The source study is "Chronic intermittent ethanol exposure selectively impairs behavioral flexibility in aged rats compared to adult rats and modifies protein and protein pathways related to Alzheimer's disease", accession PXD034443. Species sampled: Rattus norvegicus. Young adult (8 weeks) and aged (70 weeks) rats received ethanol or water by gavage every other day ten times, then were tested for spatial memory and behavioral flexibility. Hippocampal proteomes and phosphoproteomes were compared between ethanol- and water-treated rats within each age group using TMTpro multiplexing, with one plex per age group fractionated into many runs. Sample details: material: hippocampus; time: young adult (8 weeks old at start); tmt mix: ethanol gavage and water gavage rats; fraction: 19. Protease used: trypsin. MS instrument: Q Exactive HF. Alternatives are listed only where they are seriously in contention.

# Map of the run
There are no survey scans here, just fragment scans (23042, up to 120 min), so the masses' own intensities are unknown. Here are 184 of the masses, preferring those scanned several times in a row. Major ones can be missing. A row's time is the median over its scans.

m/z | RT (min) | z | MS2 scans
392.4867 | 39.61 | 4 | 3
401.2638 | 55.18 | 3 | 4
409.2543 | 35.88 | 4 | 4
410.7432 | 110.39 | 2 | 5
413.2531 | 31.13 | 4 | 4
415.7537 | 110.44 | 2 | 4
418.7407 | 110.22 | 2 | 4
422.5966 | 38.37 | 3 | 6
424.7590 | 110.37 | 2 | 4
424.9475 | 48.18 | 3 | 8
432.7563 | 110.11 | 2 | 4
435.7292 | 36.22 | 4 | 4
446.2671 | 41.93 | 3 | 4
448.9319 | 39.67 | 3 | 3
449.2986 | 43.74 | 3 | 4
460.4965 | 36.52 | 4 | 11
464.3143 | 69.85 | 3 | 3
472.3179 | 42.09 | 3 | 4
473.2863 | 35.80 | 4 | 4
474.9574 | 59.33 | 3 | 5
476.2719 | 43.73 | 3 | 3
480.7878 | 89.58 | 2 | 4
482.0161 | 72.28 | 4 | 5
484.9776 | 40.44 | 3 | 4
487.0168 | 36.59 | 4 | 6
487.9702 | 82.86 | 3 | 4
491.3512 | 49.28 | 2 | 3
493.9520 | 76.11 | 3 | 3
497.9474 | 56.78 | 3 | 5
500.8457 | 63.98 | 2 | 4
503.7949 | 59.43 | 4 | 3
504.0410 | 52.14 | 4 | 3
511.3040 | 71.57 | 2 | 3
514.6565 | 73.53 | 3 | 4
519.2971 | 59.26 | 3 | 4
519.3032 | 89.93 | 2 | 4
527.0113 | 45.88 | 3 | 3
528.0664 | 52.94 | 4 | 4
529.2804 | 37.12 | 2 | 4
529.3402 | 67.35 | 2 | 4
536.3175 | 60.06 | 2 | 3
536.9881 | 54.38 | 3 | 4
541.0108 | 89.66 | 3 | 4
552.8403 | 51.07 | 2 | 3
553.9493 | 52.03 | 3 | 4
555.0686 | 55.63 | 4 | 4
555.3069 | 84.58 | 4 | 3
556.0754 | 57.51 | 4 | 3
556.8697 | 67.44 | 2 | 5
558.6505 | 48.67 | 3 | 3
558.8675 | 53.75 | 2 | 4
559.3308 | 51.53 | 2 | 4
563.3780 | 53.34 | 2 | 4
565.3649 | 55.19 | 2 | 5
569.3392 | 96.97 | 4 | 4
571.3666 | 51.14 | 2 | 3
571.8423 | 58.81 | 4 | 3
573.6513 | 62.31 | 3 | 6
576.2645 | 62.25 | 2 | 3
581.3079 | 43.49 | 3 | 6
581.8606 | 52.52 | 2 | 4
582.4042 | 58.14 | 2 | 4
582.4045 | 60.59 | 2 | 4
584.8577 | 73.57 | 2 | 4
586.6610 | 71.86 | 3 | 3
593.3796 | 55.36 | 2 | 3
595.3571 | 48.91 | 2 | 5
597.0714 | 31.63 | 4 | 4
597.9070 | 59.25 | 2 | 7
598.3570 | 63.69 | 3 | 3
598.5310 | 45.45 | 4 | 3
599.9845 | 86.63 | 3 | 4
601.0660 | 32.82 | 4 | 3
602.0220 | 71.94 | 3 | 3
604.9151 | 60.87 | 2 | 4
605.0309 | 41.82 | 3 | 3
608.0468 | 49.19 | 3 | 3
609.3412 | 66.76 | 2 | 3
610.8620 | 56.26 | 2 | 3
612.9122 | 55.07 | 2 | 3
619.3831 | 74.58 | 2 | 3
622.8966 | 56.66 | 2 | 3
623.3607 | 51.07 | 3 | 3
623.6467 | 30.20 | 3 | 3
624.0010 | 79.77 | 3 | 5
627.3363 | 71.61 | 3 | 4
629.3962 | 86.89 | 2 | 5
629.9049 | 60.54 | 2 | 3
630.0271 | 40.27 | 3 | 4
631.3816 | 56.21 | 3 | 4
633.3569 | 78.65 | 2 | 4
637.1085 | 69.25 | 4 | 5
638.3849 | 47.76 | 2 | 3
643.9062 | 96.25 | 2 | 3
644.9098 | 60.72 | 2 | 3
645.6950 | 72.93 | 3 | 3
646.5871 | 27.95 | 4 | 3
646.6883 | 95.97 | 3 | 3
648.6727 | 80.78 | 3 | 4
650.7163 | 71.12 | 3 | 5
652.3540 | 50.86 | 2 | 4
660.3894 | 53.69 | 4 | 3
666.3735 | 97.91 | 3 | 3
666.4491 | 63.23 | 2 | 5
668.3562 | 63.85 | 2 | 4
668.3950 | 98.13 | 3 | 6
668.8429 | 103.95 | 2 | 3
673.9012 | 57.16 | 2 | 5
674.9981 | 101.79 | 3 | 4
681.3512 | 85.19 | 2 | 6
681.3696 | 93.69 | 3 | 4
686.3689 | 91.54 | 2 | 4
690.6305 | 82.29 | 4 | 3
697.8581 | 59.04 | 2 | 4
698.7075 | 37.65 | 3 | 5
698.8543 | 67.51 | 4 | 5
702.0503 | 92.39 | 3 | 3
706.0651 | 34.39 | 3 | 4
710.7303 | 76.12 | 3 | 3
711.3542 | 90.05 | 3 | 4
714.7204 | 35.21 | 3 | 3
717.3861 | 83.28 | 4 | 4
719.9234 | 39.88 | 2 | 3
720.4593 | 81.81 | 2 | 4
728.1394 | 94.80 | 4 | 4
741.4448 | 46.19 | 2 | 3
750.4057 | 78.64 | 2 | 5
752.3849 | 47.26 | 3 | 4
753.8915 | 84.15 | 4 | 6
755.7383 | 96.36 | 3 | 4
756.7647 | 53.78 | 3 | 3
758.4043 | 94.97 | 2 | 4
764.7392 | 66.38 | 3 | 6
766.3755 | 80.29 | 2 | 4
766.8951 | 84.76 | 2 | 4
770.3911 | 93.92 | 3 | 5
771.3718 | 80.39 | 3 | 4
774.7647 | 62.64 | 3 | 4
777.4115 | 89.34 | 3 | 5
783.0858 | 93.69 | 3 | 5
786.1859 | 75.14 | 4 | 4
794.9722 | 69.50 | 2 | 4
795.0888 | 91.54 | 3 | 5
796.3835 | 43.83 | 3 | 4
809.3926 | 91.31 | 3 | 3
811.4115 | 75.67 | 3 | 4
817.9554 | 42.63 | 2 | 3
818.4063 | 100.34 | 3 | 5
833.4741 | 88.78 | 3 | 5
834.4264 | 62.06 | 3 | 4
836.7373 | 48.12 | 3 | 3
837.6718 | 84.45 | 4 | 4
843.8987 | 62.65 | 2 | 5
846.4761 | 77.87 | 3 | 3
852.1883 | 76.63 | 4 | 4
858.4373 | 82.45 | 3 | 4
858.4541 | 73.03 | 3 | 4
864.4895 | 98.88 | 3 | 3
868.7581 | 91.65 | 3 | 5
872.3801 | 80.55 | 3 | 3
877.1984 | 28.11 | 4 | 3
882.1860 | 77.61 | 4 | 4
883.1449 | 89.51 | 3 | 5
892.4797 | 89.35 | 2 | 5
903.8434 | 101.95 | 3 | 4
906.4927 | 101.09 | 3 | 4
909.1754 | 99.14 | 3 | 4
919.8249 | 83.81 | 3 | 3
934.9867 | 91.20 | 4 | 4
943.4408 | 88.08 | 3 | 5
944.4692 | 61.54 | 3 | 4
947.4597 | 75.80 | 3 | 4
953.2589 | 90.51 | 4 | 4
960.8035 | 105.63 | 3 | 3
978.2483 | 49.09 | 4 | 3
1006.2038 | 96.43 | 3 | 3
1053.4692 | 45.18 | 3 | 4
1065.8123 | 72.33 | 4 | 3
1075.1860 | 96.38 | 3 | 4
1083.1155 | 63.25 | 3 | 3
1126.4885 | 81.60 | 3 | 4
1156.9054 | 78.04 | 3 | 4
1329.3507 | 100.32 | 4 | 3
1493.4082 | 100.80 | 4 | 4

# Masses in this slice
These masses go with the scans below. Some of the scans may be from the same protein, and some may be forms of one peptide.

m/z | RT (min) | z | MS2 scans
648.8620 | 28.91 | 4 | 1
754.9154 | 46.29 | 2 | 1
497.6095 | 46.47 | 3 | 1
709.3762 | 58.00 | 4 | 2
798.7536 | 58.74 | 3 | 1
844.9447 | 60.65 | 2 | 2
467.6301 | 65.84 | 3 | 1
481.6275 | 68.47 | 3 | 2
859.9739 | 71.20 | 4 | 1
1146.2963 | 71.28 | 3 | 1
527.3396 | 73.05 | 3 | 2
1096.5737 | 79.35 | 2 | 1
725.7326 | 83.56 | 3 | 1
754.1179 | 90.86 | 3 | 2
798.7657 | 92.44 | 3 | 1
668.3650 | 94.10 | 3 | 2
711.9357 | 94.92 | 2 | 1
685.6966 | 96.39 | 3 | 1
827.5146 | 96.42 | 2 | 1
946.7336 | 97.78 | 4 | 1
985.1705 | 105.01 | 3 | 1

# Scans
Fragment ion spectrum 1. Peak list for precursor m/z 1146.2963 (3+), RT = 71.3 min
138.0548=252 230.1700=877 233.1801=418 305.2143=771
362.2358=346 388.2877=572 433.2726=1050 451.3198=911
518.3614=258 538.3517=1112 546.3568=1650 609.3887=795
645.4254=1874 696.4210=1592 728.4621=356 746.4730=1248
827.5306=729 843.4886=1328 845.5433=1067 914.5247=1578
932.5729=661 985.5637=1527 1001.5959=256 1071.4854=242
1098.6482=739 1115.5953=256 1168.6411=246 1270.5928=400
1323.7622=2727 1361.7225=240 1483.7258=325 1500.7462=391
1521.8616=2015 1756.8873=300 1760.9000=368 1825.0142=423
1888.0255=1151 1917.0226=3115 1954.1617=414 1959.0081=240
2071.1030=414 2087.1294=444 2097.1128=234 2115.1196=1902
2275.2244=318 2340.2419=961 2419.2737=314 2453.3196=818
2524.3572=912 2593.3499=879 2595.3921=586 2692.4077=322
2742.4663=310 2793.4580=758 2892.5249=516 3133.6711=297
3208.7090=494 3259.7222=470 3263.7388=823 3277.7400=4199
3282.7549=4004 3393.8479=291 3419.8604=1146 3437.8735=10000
Peptide: [TMTpro]-GAIVTVSSGSC[Carbamidomethyl]C[Carbamidomethyl]K[TMTpro]PTPQLAAFSASK[TMTpro]
P(correct): 99%
Close rivals: none in contention
From: Inactive hydroxysteroid dehydrogenase-like protein 1 (Hsdl1, Q4V8B7)
Explained peaks:
305.2143 → intact tag
362.2358 → b(1)
433.2726 → b(2)
451.3198 → y(1)
518.3614 → a(3)
538.3517 → y(2)
546.3568 → b(3)
609.3887 → y(3)
645.4254 → b(4)
696.4210 → y(4)
728.4621 → b(5)-H2O
746.4730 → b(5)
827.5306 → b(6)-H2O
843.4886 → y(5)
845.5433 → b(6)
914.5247 → y(6)
932.5729 → b(7)
985.5637 → y(7)
1001.5959 → b(8)-H2O
1098.6482 → y(8)
1323.7622 → y(10)
1483.7258 → b(12)
1521.8616 → y(12)
1954.1617 → y(13)
2097.1128 → b(15)-NH3

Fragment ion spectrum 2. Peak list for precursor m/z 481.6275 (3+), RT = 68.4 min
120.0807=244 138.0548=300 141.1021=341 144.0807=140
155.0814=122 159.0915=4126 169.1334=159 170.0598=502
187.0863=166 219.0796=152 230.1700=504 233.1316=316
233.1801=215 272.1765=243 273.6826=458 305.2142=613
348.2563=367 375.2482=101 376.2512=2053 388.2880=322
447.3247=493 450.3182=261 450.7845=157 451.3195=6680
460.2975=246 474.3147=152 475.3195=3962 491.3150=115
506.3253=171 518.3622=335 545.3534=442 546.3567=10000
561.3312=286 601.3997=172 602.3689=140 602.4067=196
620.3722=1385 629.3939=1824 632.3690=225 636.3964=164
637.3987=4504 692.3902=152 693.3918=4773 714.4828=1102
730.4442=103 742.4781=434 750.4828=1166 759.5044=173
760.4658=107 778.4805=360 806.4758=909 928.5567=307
Peptide: [TMTpro]-AVAM[Oxidation]LWK[TMTpro]
P(correct): 99%
Close rivals: none in contention
From: Succinate dehydrogenase [ubiquinone] cytochrome b small subunit, mitochondrial (Sdhd, Q6PCT8)
Explained peaks:
159.0915 → imm. W
219.0796 → AM[Oxidation] internal
305.2142 → intact tag
348.2563 → a(1)
376.2512 → b(1)
447.3247 → a(2)
451.3195 → y(1)
460.2975 → parent-CH4SO+++
475.3195 → b(2)
518.3622 → a(3)
546.3567 → b(3)
620.3722 → y(2)-NH3
629.3939 → b(4)-CH4SO
637.3987 → y(2)
693.3918 → b(4)
742.4781 → b(5)-CH4SO
750.4828 → y(3)
778.4805 → a(5)
806.4758 → b(5)
928.5567 → b(6)-CH4SO

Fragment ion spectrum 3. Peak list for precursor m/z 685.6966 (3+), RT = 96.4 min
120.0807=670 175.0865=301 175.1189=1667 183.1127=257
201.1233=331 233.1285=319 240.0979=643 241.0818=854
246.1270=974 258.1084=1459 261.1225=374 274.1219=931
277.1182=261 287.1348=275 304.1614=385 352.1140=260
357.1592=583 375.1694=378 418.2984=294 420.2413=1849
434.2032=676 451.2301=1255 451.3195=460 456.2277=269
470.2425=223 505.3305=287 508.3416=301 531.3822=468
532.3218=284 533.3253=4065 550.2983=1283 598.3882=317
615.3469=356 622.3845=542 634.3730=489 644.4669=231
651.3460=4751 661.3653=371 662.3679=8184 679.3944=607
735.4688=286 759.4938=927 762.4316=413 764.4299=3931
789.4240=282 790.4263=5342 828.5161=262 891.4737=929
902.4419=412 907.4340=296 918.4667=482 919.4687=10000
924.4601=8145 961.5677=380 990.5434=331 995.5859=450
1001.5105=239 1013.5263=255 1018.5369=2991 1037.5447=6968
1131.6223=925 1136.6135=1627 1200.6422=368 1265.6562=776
Peptide: [TMTpro]-DLEQEVLC[Carbamidomethyl]ITVFER
P(correct): 99%
Close rivals: none in contention
From: Intersectin-1 (Itsn1, Q9WVE9)
Explained peaks:
120.0807 → imm. F
175.1189 → y(1)
183.1127 → TV-H2O internal
201.1233 → TV internal
240.0979 → EQ-H2O internal
246.1270 → LC[Carbamidomethyl]-CO internal
258.1084 → EQ internal
274.1219 → LC[Carbamidomethyl] internal
277.1182 → FE internal
287.1348 → y(2)-NH3
304.1614 → y(2)
357.1592 → C[Carbamidomethyl]IT-H2O internal
375.1694 → C[Carbamidomethyl]IT internal
420.2413 → b(1)
434.2032 → y(3)-NH3
451.2301 → y(3)
505.3305 → a(2)
533.3253 → b(2)
550.2983 → y(4)
634.3730 → a(3)
651.3460 → y(5)
662.3679 → b(3)
762.4316 → a(4)
764.4299 → y(6)
790.4263 → b(4)
891.4737 → a(5)
902.4419 → b(5)-NH3
907.4340 → y(7)-NH3
919.4687 → b(5)
924.4601 → y(7)
990.5434 → a(6)
1001.5105 → b(6)-NH3
1018.5369 → b(6)
1037.5447 → y(8)
1131.6223 → b(7)
1136.6135 → y(9)
1265.6562 → y(10)

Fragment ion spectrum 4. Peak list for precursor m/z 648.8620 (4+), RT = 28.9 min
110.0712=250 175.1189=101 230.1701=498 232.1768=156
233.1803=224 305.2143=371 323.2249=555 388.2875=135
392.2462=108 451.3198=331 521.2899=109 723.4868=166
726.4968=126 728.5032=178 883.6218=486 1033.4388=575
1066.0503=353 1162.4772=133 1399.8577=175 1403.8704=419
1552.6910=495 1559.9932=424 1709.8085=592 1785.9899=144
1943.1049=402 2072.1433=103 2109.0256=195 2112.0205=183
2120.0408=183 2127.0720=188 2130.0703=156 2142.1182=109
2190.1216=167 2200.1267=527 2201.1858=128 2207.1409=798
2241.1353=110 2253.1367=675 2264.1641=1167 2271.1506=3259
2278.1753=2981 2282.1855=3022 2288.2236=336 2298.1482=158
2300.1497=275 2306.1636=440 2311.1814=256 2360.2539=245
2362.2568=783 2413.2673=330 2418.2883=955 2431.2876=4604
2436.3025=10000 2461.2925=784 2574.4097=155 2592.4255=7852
Peptide: [TMTpro]-SEEGGD[Dehydrated]GDEK[TMTpro]DK[TMTpro]K[TMTpro]
P(correct): 15%
Close rivals: [TMTpro]-SEEGGDGD[Dehydrated]EK[TMTpro]DK[TMTpro]K[TMTpro], 15%; [TMTpro]-SEE[Dehydrated]GGDGDEK[TMTpro]DK[TMTpro]K[TMTpro], 5%
Too few site-determining ions to place the modification firmly.
From: Plasma membrane calcium-transporting ATPase 1 (Atp2b1, P11505), if the peptide is right
Explained peaks for the leading candidate:
305.2143 → intact tag
392.2462 → b(1)
451.3198 → y(1)
521.2899 → b(2)
883.6218 → y(2)
1033.4388 → b(8)
1162.4772 → b(9)
1559.9932 → y(5)
1709.8085 → b(11)
1943.1049 → y(10)
2072.1433 → y(11)
2142.1182 → b(12)
2201.1858 → y(12)
2592.4255 → parent

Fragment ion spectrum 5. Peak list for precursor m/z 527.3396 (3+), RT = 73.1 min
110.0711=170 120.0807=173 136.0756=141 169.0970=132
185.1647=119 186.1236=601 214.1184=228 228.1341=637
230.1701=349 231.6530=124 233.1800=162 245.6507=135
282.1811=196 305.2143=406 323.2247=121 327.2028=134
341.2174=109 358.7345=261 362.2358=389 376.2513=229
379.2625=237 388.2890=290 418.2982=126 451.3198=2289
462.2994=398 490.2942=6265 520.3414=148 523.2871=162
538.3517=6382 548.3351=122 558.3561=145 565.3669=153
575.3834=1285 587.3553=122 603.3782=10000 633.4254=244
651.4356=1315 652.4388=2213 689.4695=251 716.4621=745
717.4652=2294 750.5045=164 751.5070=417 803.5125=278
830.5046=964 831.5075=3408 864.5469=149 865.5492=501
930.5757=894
Peptide: [TMTpro]-GQIINVLSK[TMTpro]
P(correct): 99%
Close rivals: none in contention
From: Intersectin-1 (Itsn1, Q9WVE9)
Explained peaks:
186.1236 → NV-CO internal
214.1184 → NV internal
228.1341 → IN internal
305.2143 → intact tag
327.2028 → INV internal
341.2174 → IIN internal
362.2358 → b(1)
451.3198 → y(1)
462.2994 → a(2)
490.2942 → b(2)
520.3414 → y(2)-H2O
538.3517 → y(2)
575.3834 → a(3)
603.3782 → b(3)
633.4254 → y(3)-H2O
651.4356 → y(3)
716.4621 → b(4)
750.5045 → y(4)
830.5046 → b(5)
864.5469 → y(5)

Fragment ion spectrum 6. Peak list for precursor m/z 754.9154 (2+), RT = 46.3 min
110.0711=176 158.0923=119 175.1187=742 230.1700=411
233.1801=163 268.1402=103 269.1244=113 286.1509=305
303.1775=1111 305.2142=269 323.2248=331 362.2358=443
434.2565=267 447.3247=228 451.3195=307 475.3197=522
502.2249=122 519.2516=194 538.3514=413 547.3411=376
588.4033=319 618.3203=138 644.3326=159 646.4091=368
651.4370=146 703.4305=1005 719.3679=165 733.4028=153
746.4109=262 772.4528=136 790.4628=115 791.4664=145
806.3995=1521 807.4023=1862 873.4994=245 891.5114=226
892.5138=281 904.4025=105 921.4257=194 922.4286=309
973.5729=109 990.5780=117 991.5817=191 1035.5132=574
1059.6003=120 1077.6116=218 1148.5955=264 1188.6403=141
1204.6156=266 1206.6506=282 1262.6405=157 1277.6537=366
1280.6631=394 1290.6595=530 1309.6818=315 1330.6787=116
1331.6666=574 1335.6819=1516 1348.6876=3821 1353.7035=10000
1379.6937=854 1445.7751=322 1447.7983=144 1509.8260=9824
Peptide: [TMTpro]-GIIDSTVSEQR
P(correct): 99%
Close rivals: none in contention
From: Plasma membrane calcium-transporting ATPase 1 (Atp2b1, P11505)
Explained peaks:
158.0923 → y(1)-NH3
175.1187 → y(1)
286.1509 → y(2)-NH3
303.1775 → y(2)
305.2142 → intact tag
362.2358 → b(1)
447.3247 → a(2)
475.3197 → b(2)
502.2249 → y(4)-NH3
519.2516 → y(4)
588.4033 → b(3)
618.3203 → y(5)
703.4305 → b(4)
719.3679 → y(6)
772.4528 → b(5)-H2O
790.4628 → b(5)
806.3995 → y(7)
873.4994 → b(6)-H2O
891.5114 → b(6)
904.4025 → y(8)-NH3
921.4257 → y(8)
990.5780 → b(7)
1059.6003 → b(8)-H2O
1077.6116 → b(8)
1188.6403 → b(9)-H2O
1206.6506 → b(9)

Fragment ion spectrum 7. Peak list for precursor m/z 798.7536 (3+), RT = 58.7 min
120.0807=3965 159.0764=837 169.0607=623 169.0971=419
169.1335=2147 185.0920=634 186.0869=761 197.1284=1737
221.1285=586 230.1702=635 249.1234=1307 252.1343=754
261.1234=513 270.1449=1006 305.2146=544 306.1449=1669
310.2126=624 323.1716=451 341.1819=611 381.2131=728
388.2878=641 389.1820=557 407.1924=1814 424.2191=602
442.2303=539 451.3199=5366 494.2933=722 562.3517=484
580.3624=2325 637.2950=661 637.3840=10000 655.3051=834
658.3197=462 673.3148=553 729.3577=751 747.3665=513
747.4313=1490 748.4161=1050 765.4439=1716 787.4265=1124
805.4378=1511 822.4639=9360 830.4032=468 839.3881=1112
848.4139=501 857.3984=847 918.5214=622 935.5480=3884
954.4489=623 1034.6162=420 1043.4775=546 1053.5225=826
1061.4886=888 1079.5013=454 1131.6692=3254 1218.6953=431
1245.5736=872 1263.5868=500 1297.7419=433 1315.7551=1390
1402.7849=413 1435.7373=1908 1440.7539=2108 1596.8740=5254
Peptide: SAFTPATATGSSPSPVLGQGEK[TMTpro]
P(correct): 99%
Close rivals: none in contention
From: Intersectin-1 (Itsn1, Q9WVE9)
Explained peaks:
120.0807 → imm. F
159.0764 → b(2)
169.0971 → PA internal
169.1335 → PV-CO internal
185.0920 → SP internal
186.0869 → GQ internal
197.1284 → PV internal
221.1285 → FT-CO internal
249.1234 → FT internal
252.1343 → TPA-H2O internal
270.1449 → TPA internal
305.2146 → intact tag
306.1449 → b(3)
310.2126 → PVL internal
341.1819 → PATA internal
381.2131 → PSPV internal
389.1820 → b(4)-H2O
407.1924 → b(4)
442.2303 → PATAT internal
451.3199 → y(1)
494.2933 → PSPVL internal
562.3517 → y(2)-H2O
580.3624 → y(2)
637.3840 → y(3)
658.3197 → b(7)-H2O
729.3577 → b(8)-H2O
747.3665 → b(8)
747.4313 → y(4)-H2O
748.4161 → y(4)-NH3
765.4439 → y(4)
805.4378 → y(5)-NH3
822.4639 → y(5)
830.4032 → b(9)-H2O
848.4139 → b(9)
918.5214 → y(6)-NH3
935.5480 → y(6)
1034.6162 → y(7)
1061.4886 → b(12)-H2O
1079.5013 → b(12)
1131.6692 → y(8)
1218.6953 → y(9)
1245.5736 → b(14)-H2O
1263.5868 → b(14)
1297.7419 → y(10)-H2O
1315.7551 → y(10)
1402.7849 → y(11)

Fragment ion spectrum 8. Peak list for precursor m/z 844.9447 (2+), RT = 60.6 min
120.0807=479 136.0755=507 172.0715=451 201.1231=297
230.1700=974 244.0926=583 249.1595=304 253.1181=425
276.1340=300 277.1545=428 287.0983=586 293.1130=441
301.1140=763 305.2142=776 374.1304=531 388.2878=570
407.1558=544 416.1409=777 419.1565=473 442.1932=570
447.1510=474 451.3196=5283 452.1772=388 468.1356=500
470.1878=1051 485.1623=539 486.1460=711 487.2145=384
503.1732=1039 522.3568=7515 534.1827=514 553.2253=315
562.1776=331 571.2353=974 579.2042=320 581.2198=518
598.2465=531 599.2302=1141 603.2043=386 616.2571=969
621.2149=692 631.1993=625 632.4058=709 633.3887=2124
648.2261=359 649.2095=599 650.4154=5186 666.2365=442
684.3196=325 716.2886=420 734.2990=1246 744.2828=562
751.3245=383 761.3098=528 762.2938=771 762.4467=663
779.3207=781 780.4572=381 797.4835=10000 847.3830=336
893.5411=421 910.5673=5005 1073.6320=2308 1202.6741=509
Peptide: unknown

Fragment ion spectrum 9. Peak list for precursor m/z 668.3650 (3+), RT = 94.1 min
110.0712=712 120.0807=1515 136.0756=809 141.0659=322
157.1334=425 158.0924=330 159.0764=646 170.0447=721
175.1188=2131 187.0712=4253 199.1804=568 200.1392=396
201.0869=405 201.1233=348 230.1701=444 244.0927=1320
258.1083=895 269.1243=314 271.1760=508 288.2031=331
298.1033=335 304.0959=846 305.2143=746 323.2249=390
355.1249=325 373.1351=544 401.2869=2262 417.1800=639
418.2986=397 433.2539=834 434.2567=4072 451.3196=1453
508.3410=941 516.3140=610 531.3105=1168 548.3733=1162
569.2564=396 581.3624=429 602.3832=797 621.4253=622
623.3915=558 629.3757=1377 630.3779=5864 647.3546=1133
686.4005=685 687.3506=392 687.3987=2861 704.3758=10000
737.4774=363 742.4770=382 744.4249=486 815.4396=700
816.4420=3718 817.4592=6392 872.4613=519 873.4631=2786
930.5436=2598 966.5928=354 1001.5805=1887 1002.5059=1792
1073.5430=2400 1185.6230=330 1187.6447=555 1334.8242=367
Peptide: [TMTpro]-EPVGEGEALLGMDLLR
P(correct): 99%
Close rivals: none in contention
From: Secernin-2 (Scrn2, Q6AYR8)
Explained peaks:
158.0924 → y(1)-NH3
159.0764 → GE-CO internal
175.1188 → y(1)
187.0712 → GE internal
201.0869 → EA internal
244.0927 → GEG internal
258.1083 → GEA internal
271.1760 → y(2)-NH3
288.2031 → y(2)
304.0959 → GMD internal
305.2143 → intact tag
373.1351 → GEGE internal
401.2869 → y(3)
417.1800 → LGMD internal
434.2567 → b(1)
516.3140 → y(4)
531.3105 → b(2)
569.2564 → PVGEGE internal
602.3832 → a(3)
630.3779 → b(3)
647.3546 → y(5)
687.3987 → b(4)
704.3758 → y(6)
816.4420 → b(5)
817.4592 → y(7)
873.4631 → b(6)
930.5436 → y(8)
1001.5805 → y(9)
1002.5059 → b(7)
1073.5430 → b(8)
1187.6447 → y(11)

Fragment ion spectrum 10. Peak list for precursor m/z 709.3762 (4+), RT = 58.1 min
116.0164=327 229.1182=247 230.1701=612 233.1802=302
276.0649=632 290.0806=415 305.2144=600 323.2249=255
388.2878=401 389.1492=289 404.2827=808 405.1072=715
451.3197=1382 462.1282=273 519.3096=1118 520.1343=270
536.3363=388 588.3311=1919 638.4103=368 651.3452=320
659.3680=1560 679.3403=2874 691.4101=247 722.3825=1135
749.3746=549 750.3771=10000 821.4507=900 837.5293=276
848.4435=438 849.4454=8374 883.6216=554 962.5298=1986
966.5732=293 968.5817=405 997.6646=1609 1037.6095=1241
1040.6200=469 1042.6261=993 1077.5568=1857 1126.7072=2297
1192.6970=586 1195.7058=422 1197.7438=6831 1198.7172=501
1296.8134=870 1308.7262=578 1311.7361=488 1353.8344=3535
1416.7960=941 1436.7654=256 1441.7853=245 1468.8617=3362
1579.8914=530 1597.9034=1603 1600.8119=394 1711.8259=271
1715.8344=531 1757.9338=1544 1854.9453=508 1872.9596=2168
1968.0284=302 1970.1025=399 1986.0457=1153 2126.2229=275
Peptide: [TMTpro]-VDC[Carbamidomethyl]AVLDC[Carbamidomethyl]EDGVAENK[TMTpro]K[TMTpro]
P(correct): 99%
Close rivals: none in contention
From: Citramalyl-CoA lyase, mitochondrial (Clybl, Q5I0K3)
Explained peaks:
229.1182 → LD internal
276.0649 → DC[Carbamidomethyl] internal
290.0806 → C[Carbamidomethyl]E internal
305.2144 → intact tag
389.1492 → LDC[Carbamidomethyl] internal
404.2827 → b(1)
405.1072 → DC[Carbamidomethyl]E internal
451.3197 → y(1)
462.1282 → C[Carbamidomethyl]EDG internal
519.3096 → b(2)
520.1343 → DC[Carbamidomethyl]ED internal
651.3452 → a(3)
679.3403 → b(3)
722.3825 → a(4)
750.3771 → b(4)
821.4507 → a(5)
849.4454 → b(5)
883.6216 → y(2)
962.5298 → b(6)
997.6646 → y(3)
1077.5568 → b(7)
1126.7072 → y(4)
1197.7438 → y(5)
1296.8134 → y(6)
1353.8344 → y(7)
1468.8617 → y(8)
1579.8914 → y(9)-H2O
1597.9034 → y(9)
1757.9338 → y(10)
1854.9453 → y(11)-H2O
1872.9596 → y(11)
1968.0284 → y(12)-H2O
1986.0457 → y(12)

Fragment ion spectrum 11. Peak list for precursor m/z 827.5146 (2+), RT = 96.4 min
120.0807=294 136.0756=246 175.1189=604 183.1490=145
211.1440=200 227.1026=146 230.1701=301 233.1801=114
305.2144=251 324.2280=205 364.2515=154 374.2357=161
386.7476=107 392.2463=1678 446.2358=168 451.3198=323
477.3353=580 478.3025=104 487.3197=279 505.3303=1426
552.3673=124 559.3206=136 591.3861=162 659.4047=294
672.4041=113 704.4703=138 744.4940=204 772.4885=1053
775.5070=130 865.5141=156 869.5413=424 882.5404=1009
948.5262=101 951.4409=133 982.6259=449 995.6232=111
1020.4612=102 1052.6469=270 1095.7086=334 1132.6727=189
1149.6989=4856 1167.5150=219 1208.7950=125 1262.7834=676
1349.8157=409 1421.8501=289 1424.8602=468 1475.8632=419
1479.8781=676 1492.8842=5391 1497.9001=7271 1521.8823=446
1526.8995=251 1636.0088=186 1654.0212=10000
Peptide: [TMTpro]-SIPGLPLLLAAER
P(correct): 99%
Close rivals: none in contention
From: Tripartite motif-containing protein 46 (Trim46, A0A0G2JXN2)
Explained peaks:
175.1189 → y(1)
305.2144 → intact tag
324.2280 → LPL internal
364.2515 → a(1)
392.2463 → b(1)
446.2358 → y(4)
477.3353 → a(2)
478.3025 → PGLPL internal
487.3197 → b(2)-H2O
505.3303 → b(2)
559.3206 → y(5)
591.3861 → PGLPLL internal
659.4047 → b(4)
672.4041 → y(6)
744.4940 → a(5)
772.4885 → b(5)
865.5141 → y(8)-NH3
869.5413 → b(6)
882.5404 → y(8)
982.6259 → b(7)
995.6232 → y(9)
1052.6469 → y(10)
1095.7086 → b(8)
1132.6727 → y(11)-NH3
1149.6989 → y(11)
1208.7950 → b(9)
1262.7834 → y(12)
1654.0212 → parent

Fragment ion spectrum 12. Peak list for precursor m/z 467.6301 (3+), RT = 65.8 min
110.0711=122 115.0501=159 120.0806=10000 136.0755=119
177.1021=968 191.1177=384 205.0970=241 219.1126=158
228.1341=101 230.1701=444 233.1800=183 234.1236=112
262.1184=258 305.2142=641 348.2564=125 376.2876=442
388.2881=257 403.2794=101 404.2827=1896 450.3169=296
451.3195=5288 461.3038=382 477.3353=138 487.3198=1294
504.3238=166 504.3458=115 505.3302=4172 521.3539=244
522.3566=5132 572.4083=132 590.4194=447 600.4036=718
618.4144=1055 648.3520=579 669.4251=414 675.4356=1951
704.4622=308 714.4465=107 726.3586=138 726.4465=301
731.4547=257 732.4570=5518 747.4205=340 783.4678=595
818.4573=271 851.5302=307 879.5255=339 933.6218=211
Peptide: [TMTpro]-VTIGGFAK[TMTpro]
P(correct): 99%
Close rivals: none in contention
From: Tripartite motif-containing protein 46 (Trim46, A0A0G2JXN2)
Explained peaks:
115.0501 → GG internal
120.0806 → imm. F
177.1021 → GF-CO internal
191.1177 → FA-CO internal
205.0970 → GF internal
219.1126 → FA internal
228.1341 → IGG internal
262.1184 → GGF internal
305.2142 → intact tag
376.2876 → a(1)
404.2827 → b(1)
451.3195 → y(1)
477.3353 → a(2)
487.3198 → b(2)-H2O
504.3458 → y(2)-H2O
505.3302 → b(2)
522.3566 → y(2)
590.4194 → a(3)
600.4036 → b(3)-H2O
618.4144 → b(3)
669.4251 → y(3)
675.4356 → b(4)
704.4622 → a(5)
714.4465 → b(5)-H2O
726.4465 → y(4)
732.4570 → b(5)
783.4678 → y(5)
851.5302 → a(6)
879.5255 → b(6)

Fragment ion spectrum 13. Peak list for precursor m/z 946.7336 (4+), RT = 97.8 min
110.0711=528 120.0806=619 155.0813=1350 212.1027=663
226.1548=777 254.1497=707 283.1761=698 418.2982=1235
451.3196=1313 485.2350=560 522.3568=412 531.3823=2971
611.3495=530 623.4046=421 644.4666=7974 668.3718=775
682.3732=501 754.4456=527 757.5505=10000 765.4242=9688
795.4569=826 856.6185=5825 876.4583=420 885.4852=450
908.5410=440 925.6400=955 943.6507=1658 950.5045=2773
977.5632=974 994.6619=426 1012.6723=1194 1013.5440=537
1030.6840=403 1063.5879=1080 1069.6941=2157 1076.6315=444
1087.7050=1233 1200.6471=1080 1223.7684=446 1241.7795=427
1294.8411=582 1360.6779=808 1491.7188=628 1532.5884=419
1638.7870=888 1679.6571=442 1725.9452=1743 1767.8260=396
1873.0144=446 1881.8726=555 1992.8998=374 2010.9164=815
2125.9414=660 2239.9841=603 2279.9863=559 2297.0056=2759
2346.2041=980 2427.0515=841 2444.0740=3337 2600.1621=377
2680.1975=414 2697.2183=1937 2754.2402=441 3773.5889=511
Peptide: [TMTpro]-LLILVSSGPGVFGNDENEFMC[Carbamidomethyl]HLGQPGC[Carbamidomethyl]K[TMTpro]
P(correct): 99%
Close rivals: none in contention
From: Gap junction protein (Gjc3, F1LPT0)
Explained peaks:
110.0711 → imm. H
120.0806 → imm. F
155.0813 → GP internal
212.1027 → GPG internal
254.1497 → PGV internal
418.2982 → b(1)
451.3196 → y(1)
531.3823 → b(2)
611.3495 → y(2)
644.4666 → b(3)
668.3718 → y(3)
757.5505 → b(4)
765.4242 → y(4)
856.6185 → b(5)
876.4583 → y(5)-NH3
925.6400 → b(6)-H2O
943.6507 → b(6)
950.5045 → y(6)
1012.6723 → b(7)-H2O
1030.6840 → b(7)
1063.5879 → y(7)
1069.6941 → b(8)-H2O
1087.7050 → b(8)
1200.6471 → y(8)
1223.7684 → b(10)-H2O
1241.7795 → b(10)
1360.6779 → y(9)
1491.7188 → y(10)
1638.7870 → y(11)
1767.8260 → y(12)
1881.8726 → y(13)
1992.8998 → y(14)-H2O
2010.9164 → y(14)
2125.9414 → y(15)
2239.9841 → y(16)
2279.9863 → y(17)-NH3
2297.0056 → y(17)
2427.0515 → y(18)-NH3
2444.0740 → y(18)
2600.1621 → y(20)
2680.1975 → y(21)-NH3
2697.2183 → y(21)
2754.2402 → y(22)

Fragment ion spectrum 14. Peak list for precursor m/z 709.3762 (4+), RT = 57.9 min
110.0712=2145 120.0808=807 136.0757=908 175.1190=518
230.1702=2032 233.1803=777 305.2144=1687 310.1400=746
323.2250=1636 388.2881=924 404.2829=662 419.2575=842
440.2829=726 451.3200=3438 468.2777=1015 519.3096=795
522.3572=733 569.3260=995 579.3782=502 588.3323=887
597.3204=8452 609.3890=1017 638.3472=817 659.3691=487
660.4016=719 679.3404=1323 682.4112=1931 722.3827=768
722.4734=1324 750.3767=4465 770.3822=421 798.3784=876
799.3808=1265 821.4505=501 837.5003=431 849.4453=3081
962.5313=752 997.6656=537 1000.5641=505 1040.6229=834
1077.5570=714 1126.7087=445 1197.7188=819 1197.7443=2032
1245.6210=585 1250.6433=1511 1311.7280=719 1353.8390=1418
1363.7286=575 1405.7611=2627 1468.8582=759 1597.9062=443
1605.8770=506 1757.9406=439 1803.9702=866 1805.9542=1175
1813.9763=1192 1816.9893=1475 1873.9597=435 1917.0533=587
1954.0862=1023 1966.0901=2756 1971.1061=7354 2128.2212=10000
The same precursor as scan 10 and at about the same time. Recurring here: scan 10's y(1), y(3), y(4), y(5), y(7), y(8), y(9) and y(10).
Peptide: [TMTpro]-VDC[Carbamidomethyl]AVLDC[Carbamidomethyl]EDGVAENK[TMTpro]K[TMTpro]
P(correct): 99%
Close rivals: none in contention
From: Citramalyl-CoA lyase, mitochondrial (Clybl, Q5I0K3)
Explained peaks:
305.2144 → intact tag
404.2829 → b(1)
451.3200 → y(1)
519.3096 → b(2)
679.3404 → b(3)
722.3827 → a(4)
750.3767 → b(4)
821.4505 → a(5)
849.4453 → b(5)
962.5313 → b(6)
997.6656 → y(3)
1077.5570 → b(7)
1126.7087 → y(4)
1197.7443 → y(5)
1353.8390 → y(7)
1468.8582 → y(8)
1597.9062 → y(9)
1757.9406 → y(10)

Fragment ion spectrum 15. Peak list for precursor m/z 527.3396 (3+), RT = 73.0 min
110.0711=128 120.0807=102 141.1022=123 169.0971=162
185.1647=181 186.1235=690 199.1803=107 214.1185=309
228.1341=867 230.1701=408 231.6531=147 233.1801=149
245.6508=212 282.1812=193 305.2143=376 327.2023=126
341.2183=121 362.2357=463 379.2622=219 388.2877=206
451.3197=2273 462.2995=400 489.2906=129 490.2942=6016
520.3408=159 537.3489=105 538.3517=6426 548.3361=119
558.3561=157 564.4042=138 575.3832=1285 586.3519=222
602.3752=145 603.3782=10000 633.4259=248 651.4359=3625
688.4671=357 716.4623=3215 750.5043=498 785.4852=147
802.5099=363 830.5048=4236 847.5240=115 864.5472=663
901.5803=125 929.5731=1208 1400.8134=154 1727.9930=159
The same precursor as scan 5 and at about the same time. Shared peaks include scan 5's b(3), b(4), b(5), y(1), y(2), y(3), y(4) and y(5).
Peptide: [TMTpro]-GQIINVLSK[TMTpro]
P(correct): 99%
Close rivals: none in contention
From: Intersectin-1 (Itsn1, Q9WVE9)
Explained peaks:
186.1235 → NV-CO internal
214.1185 → NV internal
228.1341 → IN internal
305.2143 → intact tag
327.2023 → INV internal
341.2183 → IIN internal
362.2357 → b(1)
451.3197 → y(1)
462.2995 → a(2)
490.2942 → b(2)
520.3408 → y(2)-H2O
537.3489 → y(7)-NH3++
538.3517 → y(2)
575.3832 → a(3)
586.3519 → b(3)-NH3
603.3782 → b(3)
633.4259 → y(3)-H2O
651.4359 → y(3)
688.4671 → a(4)
716.4623 → b(4)
750.5043 → y(4)
802.5099 → a(5)
830.5048 → b(5)
847.5240 → y(5)-NH3
864.5472 → y(5)
901.5803 → a(6)
929.5731 → b(6)

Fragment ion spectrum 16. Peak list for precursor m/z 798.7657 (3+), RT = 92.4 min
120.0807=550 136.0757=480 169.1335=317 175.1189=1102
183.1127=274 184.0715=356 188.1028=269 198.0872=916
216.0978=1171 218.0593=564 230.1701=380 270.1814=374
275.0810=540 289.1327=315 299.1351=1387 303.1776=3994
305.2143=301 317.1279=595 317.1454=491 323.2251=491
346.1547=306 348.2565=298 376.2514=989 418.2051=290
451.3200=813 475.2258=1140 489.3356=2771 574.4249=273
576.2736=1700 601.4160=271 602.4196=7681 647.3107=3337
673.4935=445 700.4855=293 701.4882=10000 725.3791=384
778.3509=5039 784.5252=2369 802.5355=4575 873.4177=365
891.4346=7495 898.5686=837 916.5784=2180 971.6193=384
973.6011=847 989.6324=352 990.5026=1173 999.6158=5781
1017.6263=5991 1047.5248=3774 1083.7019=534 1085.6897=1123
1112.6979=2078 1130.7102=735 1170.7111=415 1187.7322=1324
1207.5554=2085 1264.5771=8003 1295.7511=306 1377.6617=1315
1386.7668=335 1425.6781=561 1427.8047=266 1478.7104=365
Peptide: [TMTpro]-ALLVTNTLGC[Carbamidomethyl]GVLMATGDGAR
P(correct): 99%
Close rivals: none in contention
From: Similar to FKSG24 (Predicted), isoform CRA_b (Mpv17l2, A6KA03)
Explained peaks:
175.1189 → y(1)
188.1028 → TN-CO internal
198.0872 → TN-H2O internal
216.0978 → TN internal
218.0593 → GC[Carbamidomethyl] internal
270.1814 → GVL internal
275.0810 → GC[Carbamidomethyl]G internal
299.1351 → TNT-H2O internal
303.1776 → y(3)
305.2143 → intact tag
317.1279 → C[Carbamidomethyl]GV internal
317.1454 → TNT internal
348.2565 → a(1)
376.2514 → b(1)
418.2051 → y(4)
475.2258 → y(5)
489.3356 → b(2)
574.4249 → a(3)
576.2736 → y(6)
602.4196 → b(3)
647.3107 → y(7)
673.4935 → a(4)
701.4882 → b(4)
778.3509 → y(8)
784.5252 → b(5)-H2O
802.5355 → b(5)
873.4177 → y(9)-H2O
891.4346 → y(9)
898.5686 → b(6)-H2O
916.5784 → b(6)
989.6324 → a(7)
990.5026 → y(10)
999.6158 → b(7)-H2O
1017.6263 → b(7)
1047.5248 → y(11)
1112.6979 → b(8)-H2O
1130.7102 → b(8)
1170.7111 → b(9)-NH3
1187.7322 → b(9)
1207.5554 → y(12)
1264.5771 → y(13)
1377.6617 → y(14)
1386.7668 → b(11)-H2O
1478.7104 → y(15)

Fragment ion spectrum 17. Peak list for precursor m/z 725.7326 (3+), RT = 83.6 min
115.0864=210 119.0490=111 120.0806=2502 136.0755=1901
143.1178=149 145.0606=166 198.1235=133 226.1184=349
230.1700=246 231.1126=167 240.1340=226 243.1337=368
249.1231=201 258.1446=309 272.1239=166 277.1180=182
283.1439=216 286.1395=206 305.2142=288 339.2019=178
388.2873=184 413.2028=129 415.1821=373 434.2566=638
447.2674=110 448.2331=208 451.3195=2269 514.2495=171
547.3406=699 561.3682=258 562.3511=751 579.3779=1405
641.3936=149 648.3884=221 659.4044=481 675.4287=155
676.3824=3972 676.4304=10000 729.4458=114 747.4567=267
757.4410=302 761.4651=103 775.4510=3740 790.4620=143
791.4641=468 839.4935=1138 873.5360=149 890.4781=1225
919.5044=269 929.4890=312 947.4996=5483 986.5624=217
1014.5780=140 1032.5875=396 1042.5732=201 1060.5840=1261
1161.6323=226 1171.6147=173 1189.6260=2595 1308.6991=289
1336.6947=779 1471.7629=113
Peptide: [TMTpro]-ELEVN[Deamidated]GIEFYPQK[TMTpro]
P(correct): 99%
Close rivals: none in contention
From: Neuronal-specific septin-3 (Septin3, Q9WU34)
Explained peaks:
120.0806 → imm. F
136.0755 → imm. Y
198.1235 → PQ-CO internal
226.1184 → PQ internal
243.1337 → LE internal
249.1231 → EF-CO internal
272.1239 → VN[Deamidated]G internal
277.1180 → EF internal
286.1395 → N[Deamidated]GI internal
305.2142 → intact tag
415.1821 → N[Deamidated]GIE internal
434.2566 → b(1)
451.3195 → y(1)
547.3406 → b(2)
561.3682 → y(2)-H2O
562.3511 → y(2)-NH3
579.3779 → y(2)
648.3884 → a(3)
659.4044 → y(3)-NH3
676.3824 → b(3)
676.4304 → y(3)
747.4567 → a(4)
757.4410 → b(4)-H2O
775.4510 → b(4)
839.4935 → y(4)
890.4781 → b(5)
919.5044 → a(6)
929.4890 → b(6)-H2O
947.4996 → b(6)
986.5624 → y(5)
1032.5875 → a(7)
1042.5732 → b(7)-H2O
1060.5840 → b(7)
1161.6323 → a(8)
1171.6147 → b(8)-H2O
1189.6260 → b(8)
1308.6991 → a(9)
1336.6947 → b(9)

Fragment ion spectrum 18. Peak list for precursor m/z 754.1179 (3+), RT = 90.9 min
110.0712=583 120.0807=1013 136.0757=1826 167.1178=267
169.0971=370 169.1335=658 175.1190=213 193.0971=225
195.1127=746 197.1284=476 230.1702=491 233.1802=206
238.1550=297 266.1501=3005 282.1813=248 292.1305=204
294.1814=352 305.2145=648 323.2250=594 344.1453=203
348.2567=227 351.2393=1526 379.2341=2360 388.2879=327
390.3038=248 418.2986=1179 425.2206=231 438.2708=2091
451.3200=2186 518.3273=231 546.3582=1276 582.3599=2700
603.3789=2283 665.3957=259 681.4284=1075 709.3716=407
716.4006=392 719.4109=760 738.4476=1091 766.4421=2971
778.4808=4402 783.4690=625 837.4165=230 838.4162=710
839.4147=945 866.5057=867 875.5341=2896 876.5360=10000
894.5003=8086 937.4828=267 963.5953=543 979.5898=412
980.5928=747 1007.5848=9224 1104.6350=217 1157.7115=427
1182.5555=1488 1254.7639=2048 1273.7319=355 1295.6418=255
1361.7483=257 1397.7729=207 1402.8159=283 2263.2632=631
Peptide: [TMTpro]-LQGYQLPPALPPVMK[TMTpro]
P(correct): 99%
Close rivals: none in contention
From: Intersectin-1 (Itsn1, Q9WVE9)
Explained peaks:
136.0757 → imm. Y
167.1178 → PP-CO internal
169.0971 → PA internal
169.1335 → PV-CO internal
195.1127 → PP internal
197.1284 → PV internal
266.1501 → PPA internal
282.1813 → PAL internal
292.1305 → YQ internal
294.1814 → PPV internal
305.2145 → intact tag
379.2341 → LPPA internal
390.3038 → a(1)
418.2986 → b(1)
425.2206 → PPVM internal
438.2708 → y(5)++
451.3200 → y(1)
546.3582 → b(2)
582.3599 → y(2)
603.3789 → b(3)
681.4284 → y(3)
738.4476 → a(4)
766.4421 → b(4)
778.4808 → y(4)
866.5057 → a(5)
875.5341 → y(5)
894.5003 → b(5)
979.5898 → a(6)
1007.5848 → b(6)
1104.6350 → b(7)

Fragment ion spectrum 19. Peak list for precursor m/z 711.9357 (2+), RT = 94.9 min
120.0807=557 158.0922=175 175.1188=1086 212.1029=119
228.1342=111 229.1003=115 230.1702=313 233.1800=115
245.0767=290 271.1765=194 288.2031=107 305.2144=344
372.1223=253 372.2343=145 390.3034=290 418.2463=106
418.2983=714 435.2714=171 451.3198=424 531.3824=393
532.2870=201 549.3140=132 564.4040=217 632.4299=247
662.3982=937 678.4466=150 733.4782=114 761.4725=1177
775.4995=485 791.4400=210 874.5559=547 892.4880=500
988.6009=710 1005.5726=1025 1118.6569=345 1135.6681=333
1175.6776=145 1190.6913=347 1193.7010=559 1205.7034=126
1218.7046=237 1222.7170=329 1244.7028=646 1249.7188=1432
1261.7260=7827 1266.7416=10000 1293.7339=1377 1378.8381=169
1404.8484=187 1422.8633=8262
Peptide: [TMTpro]-LLTELNFLR
P(correct): 99%
Close rivals: none in contention
From: Tripartite motif-containing protein 46 (Trim46, A0A0G2JXN2)
Explained peaks:
120.0807 → imm. F
158.0922 → y(1)-NH3
175.1188 → y(1)
271.1765 → y(2)-NH3
288.2031 → y(2)
305.2144 → intact tag
390.3034 → a(1)
418.2463 → y(3)-NH3
418.2983 → b(1)
435.2714 → y(3)
531.3824 → b(2)
532.2870 → y(4)-NH3
549.3140 → y(4)
632.4299 → b(3)
662.3982 → y(5)
733.4782 → a(4)
761.4725 → b(4)
791.4400 → y(6)
874.5559 → b(5)
892.4880 → y(7)
988.6009 → b(6)
1005.5726 → y(8)
1135.6681 → b(7)
1422.8633 → parent

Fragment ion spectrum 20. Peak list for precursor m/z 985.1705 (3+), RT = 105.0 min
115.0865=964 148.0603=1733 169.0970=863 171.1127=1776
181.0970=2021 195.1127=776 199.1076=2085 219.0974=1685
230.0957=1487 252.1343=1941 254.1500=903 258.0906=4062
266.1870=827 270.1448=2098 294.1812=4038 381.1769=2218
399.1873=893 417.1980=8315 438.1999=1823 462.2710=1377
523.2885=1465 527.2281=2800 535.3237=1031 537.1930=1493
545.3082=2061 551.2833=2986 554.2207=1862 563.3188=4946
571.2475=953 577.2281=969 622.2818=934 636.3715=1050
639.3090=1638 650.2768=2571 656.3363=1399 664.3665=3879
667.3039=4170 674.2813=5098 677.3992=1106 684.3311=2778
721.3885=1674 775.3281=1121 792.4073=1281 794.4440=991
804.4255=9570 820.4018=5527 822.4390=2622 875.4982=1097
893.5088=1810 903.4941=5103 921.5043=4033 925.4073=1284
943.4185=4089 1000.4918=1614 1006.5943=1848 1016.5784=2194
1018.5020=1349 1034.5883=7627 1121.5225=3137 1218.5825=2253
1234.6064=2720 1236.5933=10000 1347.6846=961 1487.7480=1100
Peptide: LNDNGGLPPGEGLLGTVLPPVPATPC[Carbamidomethyl]PTAE
P(correct): 90%
Close rivals: none in contention
From: Neuronal-specific septin-3 (Septin3, Q9WU34)
Explained peaks:
148.0603 → y(1)
219.0974 → y(2)
252.1343 → PPG internal
270.1448 → PAT internal
294.1812 → PPV internal
381.1769 → PPGE internal
399.1873 → y(4)-H2O
417.1980 → y(4)
438.1999 → PPGEG internal
462.2710 → PPVPA internal
527.2281 → PATPC[Carbamidomethyl] internal
551.2833 → PPGEGL internal
554.2207 → b(6)-NH3
563.3188 → PPVPAT internal
571.2475 → b(6)
577.2281 → y(5)
656.3363 → a(7)
667.3039 → b(7)-NH3
674.2813 → y(6)
684.3311 → b(7)
775.3281 → y(7)
925.4073 → y(9)-H2O
943.4185 → y(9)
1121.5225 → b(12)
1218.5825 → y(12)-H2O
1234.6064 → b(13)
1236.5933 → y(12)
1347.6846 → b(14)
1487.7480 → b(16)-H2O

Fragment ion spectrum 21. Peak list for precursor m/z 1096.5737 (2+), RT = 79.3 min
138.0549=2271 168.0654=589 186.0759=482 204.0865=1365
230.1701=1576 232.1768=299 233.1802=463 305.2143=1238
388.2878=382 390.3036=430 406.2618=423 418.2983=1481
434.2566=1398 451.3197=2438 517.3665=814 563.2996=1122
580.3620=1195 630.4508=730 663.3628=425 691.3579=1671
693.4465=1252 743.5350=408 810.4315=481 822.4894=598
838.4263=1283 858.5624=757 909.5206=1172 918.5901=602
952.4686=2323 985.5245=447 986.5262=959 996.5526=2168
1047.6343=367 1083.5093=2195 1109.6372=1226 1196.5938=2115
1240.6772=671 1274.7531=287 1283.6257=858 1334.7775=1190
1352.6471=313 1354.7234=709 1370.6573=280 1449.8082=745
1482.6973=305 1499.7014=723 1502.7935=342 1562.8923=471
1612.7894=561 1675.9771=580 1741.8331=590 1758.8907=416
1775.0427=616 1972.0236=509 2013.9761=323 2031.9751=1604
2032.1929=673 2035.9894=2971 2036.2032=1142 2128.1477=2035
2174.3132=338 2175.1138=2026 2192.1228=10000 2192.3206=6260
Peptide: [TMTpro]-EEQFNMLSSELEK[TMTpro]
P(correct): 99%
Close rivals: none in contention
From: CAP-Gly domain-containing linker protein 1 (Clip1, Q9JK25)
Explained peaks:
305.2143 → intact tag
406.2618 → a(1)
434.2566 → b(1)
451.3197 → y(1)
563.2996 → b(2)
580.3620 → y(2)
663.3628 → a(3)
691.3579 → b(3)
693.4465 → y(3)
810.4315 → a(4)
822.4894 → y(4)
838.4263 → b(4)
909.5206 → y(5)
952.4686 → b(5)
996.5526 → y(6)
1083.5093 → b(6)
1109.6372 → y(7)
1196.5938 → b(7)
1240.6772 → y(8)
1283.6257 → b(8)
1352.6471 → b(9)-H2O
1354.7234 → y(9)
1370.6573 → b(9)
1499.7014 → b(10)
1612.7894 → b(11)
1741.8331 → b(12)
1758.8907 → y(12)

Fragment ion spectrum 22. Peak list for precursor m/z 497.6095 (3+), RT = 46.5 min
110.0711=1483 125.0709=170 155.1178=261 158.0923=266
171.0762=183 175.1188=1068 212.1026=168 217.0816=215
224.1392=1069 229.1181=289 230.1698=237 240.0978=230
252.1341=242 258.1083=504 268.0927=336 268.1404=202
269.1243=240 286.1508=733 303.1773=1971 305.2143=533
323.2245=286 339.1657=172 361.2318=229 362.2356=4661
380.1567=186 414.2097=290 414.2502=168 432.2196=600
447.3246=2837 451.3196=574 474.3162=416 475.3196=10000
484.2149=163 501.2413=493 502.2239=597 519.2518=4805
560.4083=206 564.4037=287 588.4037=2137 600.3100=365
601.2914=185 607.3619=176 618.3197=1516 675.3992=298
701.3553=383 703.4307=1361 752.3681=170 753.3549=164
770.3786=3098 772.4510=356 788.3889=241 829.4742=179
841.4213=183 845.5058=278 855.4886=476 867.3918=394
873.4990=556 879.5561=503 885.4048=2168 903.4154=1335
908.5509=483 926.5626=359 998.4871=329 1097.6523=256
Against scan 6, the neutral mass is about 18.01 Da lighter. The peaks in common include that scan's b(1), b(2), b(3), b(4), y(1), y(2), y(4) and y(5). Shifted by that mass: scan 6's b(6) to 873.4990, y(6) to 701.3553, y(7) to 788.3889, y(8) to 903.4154.
Peptide: [TMTpro]-GIIDST[Dehydrated]VSEQR
P(correct): 70%
Close rivals: [TMTpro]-GIIDS[Dehydrated]TVSEQR, 20%
Too few site-determining ions to place the modification firmly.
From: Plasma membrane calcium-transporting ATPase 1 (Atp2b1, P11505)
Explained peaks for the leading candidate:
158.0923 → y(1)-NH3
171.0762 → ST[Dehydrated] internal
175.1188 → y(1)
217.0816 → SE internal
229.1181 → ID internal
240.0978 → EQ-H2O internal
258.1083 → EQ internal
286.1508 → y(2)-NH3
303.1773 → y(2)
305.2143 → intact tag
362.2356 → b(1)
414.2097 → y(3)-H2O
432.2196 → y(3)
447.3246 → a(2)
475.3196 → b(2)
501.2413 → y(4)-H2O
502.2239 → y(4)-NH3
519.2518 → y(4)
560.4083 → a(3)
588.4037 → b(3)
600.3100 → y(5)-H2O
601.2914 → y(5)-NH3
618.3197 → y(5)
701.3553 → y(6)
703.4307 → b(4)
770.3786 → y(7)-H2O
772.4510 → b(5)-H2O
788.3889 → y(7)
845.5058 → a(6)
855.4886 → b(6)-H2O
873.4990 → b(6)
885.4048 → y(8)-H2O
903.4154 → y(8)
998.4871 → y(9)-H2O

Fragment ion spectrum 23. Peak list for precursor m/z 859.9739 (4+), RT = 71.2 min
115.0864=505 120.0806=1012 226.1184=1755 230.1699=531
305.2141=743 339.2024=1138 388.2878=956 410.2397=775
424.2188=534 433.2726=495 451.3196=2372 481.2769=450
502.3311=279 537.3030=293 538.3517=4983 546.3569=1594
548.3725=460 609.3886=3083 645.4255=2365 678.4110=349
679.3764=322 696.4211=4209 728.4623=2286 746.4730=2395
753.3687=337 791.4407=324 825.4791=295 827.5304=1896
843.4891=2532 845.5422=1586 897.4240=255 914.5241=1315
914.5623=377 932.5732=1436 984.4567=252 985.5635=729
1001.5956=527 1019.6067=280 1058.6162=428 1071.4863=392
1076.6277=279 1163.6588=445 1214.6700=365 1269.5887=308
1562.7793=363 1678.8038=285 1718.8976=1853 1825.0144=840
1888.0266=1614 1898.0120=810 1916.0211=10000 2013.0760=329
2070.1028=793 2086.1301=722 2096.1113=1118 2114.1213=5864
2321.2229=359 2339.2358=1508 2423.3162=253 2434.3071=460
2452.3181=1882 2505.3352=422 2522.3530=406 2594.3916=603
The same neutral mass as scan 1, at another charge and at about the same time. Shared peaks include scan 1's b(7), y(1), y(2), y(3), y(4), y(5), y(6) and y(7).
Peptide: [TMTpro]-GAIVTVSSGSC[Carbamidomethyl]C[Carbamidomethyl]K[TMTpro]PTPQLAAFSASK[TMTpro]
P(correct): 99%
Close rivals: none in contention
From: Inactive hydroxysteroid dehydrogenase-like protein 1 (Hsdl1, Q4V8B7)
Explained peaks:
120.0806 → imm. F
226.1184 → PQ internal
305.2141 → intact tag
339.2024 → PQL internal
410.2397 → PQLA internal
424.2188 → PTPQ internal
433.2726 → b(2)
451.3196 → y(1)
481.2769 → PQLAA internal
537.3030 → PTPQL internal
538.3517 → y(2)
546.3569 → b(3)
609.3886 → y(3)
645.4255 → b(4)
678.4110 → y(4)-H2O
696.4211 → y(4)
728.4623 → b(5)-H2O
746.4730 → b(5)
753.3687 → C[Carbamidomethyl]C[Carbamidomethyl]K[TMTpro] internal
791.4407 → C[Carbamidomethyl]K[TMTpro]PT internal
825.4791 → y(5)-H2O
827.5304 → b(6)-H2O
843.4891 → y(5)
845.5422 → b(6)
914.5241 → y(6)
914.5623 → b(7)-H2O
932.5732 → b(7)
985.5635 → y(7)
1001.5956 → b(8)-H2O
1019.6067 → b(8)
1058.6162 → b(9)-H2O
1076.6277 → b(9)
1163.6588 → b(10)
1888.0266 → a(13)
1898.0120 → b(13)-H2O
1916.0211 → b(13)
2013.0760 → b(14)
2086.1301 → a(15)
2096.1113 → b(15)-H2O
2114.1213 → b(15)
2321.2229 → b(17)-H2O
2339.2358 → b(17)
2434.3071 → b(18)-H2O
2452.3181 → b(18)
2594.3916 → b(20)

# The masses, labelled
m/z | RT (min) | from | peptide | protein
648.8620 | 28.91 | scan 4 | [TMTpro]-SEEGGD[Dehydrated]GDEK[TMTpro]DK[TMTpro]K[TMTpro] (only a guess) | Atp2b1, if the peptide is right
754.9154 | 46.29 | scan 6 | [TMTpro]-GIIDSTVSEQR | Atp2b1
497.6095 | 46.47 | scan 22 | [TMTpro]-GIIDST[Dehydrated]VSEQR (site uncertain) | Atp2b1
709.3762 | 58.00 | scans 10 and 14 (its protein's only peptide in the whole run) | [TMTpro]-VDC[Carbamidomethyl]AVLDC[Carbamidomethyl]EDGVAENK[TMTpro]K[TMTpro] | Clybl (rests on one peptide)
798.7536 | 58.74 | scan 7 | SAFTPATATGSSPSPVLGQGEK[TMTpro] | Itsn1
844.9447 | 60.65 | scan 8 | unlabelled | -
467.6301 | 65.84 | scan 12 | [TMTpro]-VTIGGFAK[TMTpro] | Trim46
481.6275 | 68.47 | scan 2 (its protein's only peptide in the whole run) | [TMTpro]-AVAM[Oxidation]LWK[TMTpro] | Sdhd (rests on one peptide)
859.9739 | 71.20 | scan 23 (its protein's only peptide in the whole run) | [TMTpro]-GAIVTVSSGSC[Carbamidomethyl]C[Carbamidomethyl]K[TMTpro]PTPQLAAFSASK[TMTpro] | Hsdl1 (rests on one peptide)
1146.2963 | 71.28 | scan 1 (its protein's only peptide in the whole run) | [TMTpro]-GAIVTVSSGSC[Carbamidomethyl]C[Carbamidomethyl]K[TMTpro]PTPQLAAFSASK[TMTpro] | Hsdl1 (rests on one peptide)
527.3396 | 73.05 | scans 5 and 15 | [TMTpro]-GQIINVLSK[TMTpro] | Itsn1
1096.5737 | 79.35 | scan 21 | [TMTpro]-EEQFNMLSSELEK[TMTpro] | Clip1
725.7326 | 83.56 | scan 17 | [TMTpro]-ELEVN[Deamidated]GIEFYPQK[TMTpro] | Septin3
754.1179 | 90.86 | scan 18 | [TMTpro]-LQGYQLPPALPPVMK[TMTpro] | Itsn1
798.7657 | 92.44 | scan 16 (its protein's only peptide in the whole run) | [TMTpro]-ALLVTNTLGC[Carbamidomethyl]GVLMATGDGAR | Mpv17l2 (rests on one peptide)
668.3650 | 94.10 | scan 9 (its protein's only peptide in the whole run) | [TMTpro]-EPVGEGEALLGMDLLR | Scrn2 (rests on one peptide)
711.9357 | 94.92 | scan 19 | [TMTpro]-LLTELNFLR | Trim46
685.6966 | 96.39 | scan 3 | [TMTpro]-DLEQEVLC[Carbamidomethyl]ITVFER | Itsn1
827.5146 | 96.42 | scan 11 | [TMTpro]-SIPGLPLLLAAER | Trim46
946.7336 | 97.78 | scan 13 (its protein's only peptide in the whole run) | [TMTpro]-LLILVSSGPGVFGNDENEFMC[Carbamidomethyl]HLGQPGC[Carbamidomethyl]K[TMTpro] | Gjc3 (rests on one peptide)
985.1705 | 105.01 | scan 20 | LNDNGGLPPGEGLLGTVLPPVPATPC[Carbamidomethyl]PTAE | Septin3

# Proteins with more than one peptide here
- Scans 3, 5, 7, 15 and 18: 4 peptides of Intersectin-1 (Itsn1, Q9WVE9). These scans cover residues 89-103, 883-904, 1171-1179 and 1645-1658 of its 1713 residues.
- Scans 11, 12 and 19: 3 peptides of Tripartite motif-containing protein 46 (Trim46, A0A0G2JXN2). These scans cover residues 420-428, 557-569 and 750-757 of its 759 residues.
- Scans 17 and 20: 2 peptides of Neuronal-specific septin-3 (Septin3, Q9WU34). These scans cover residues 227-239 and 329-358 of its 358 residues.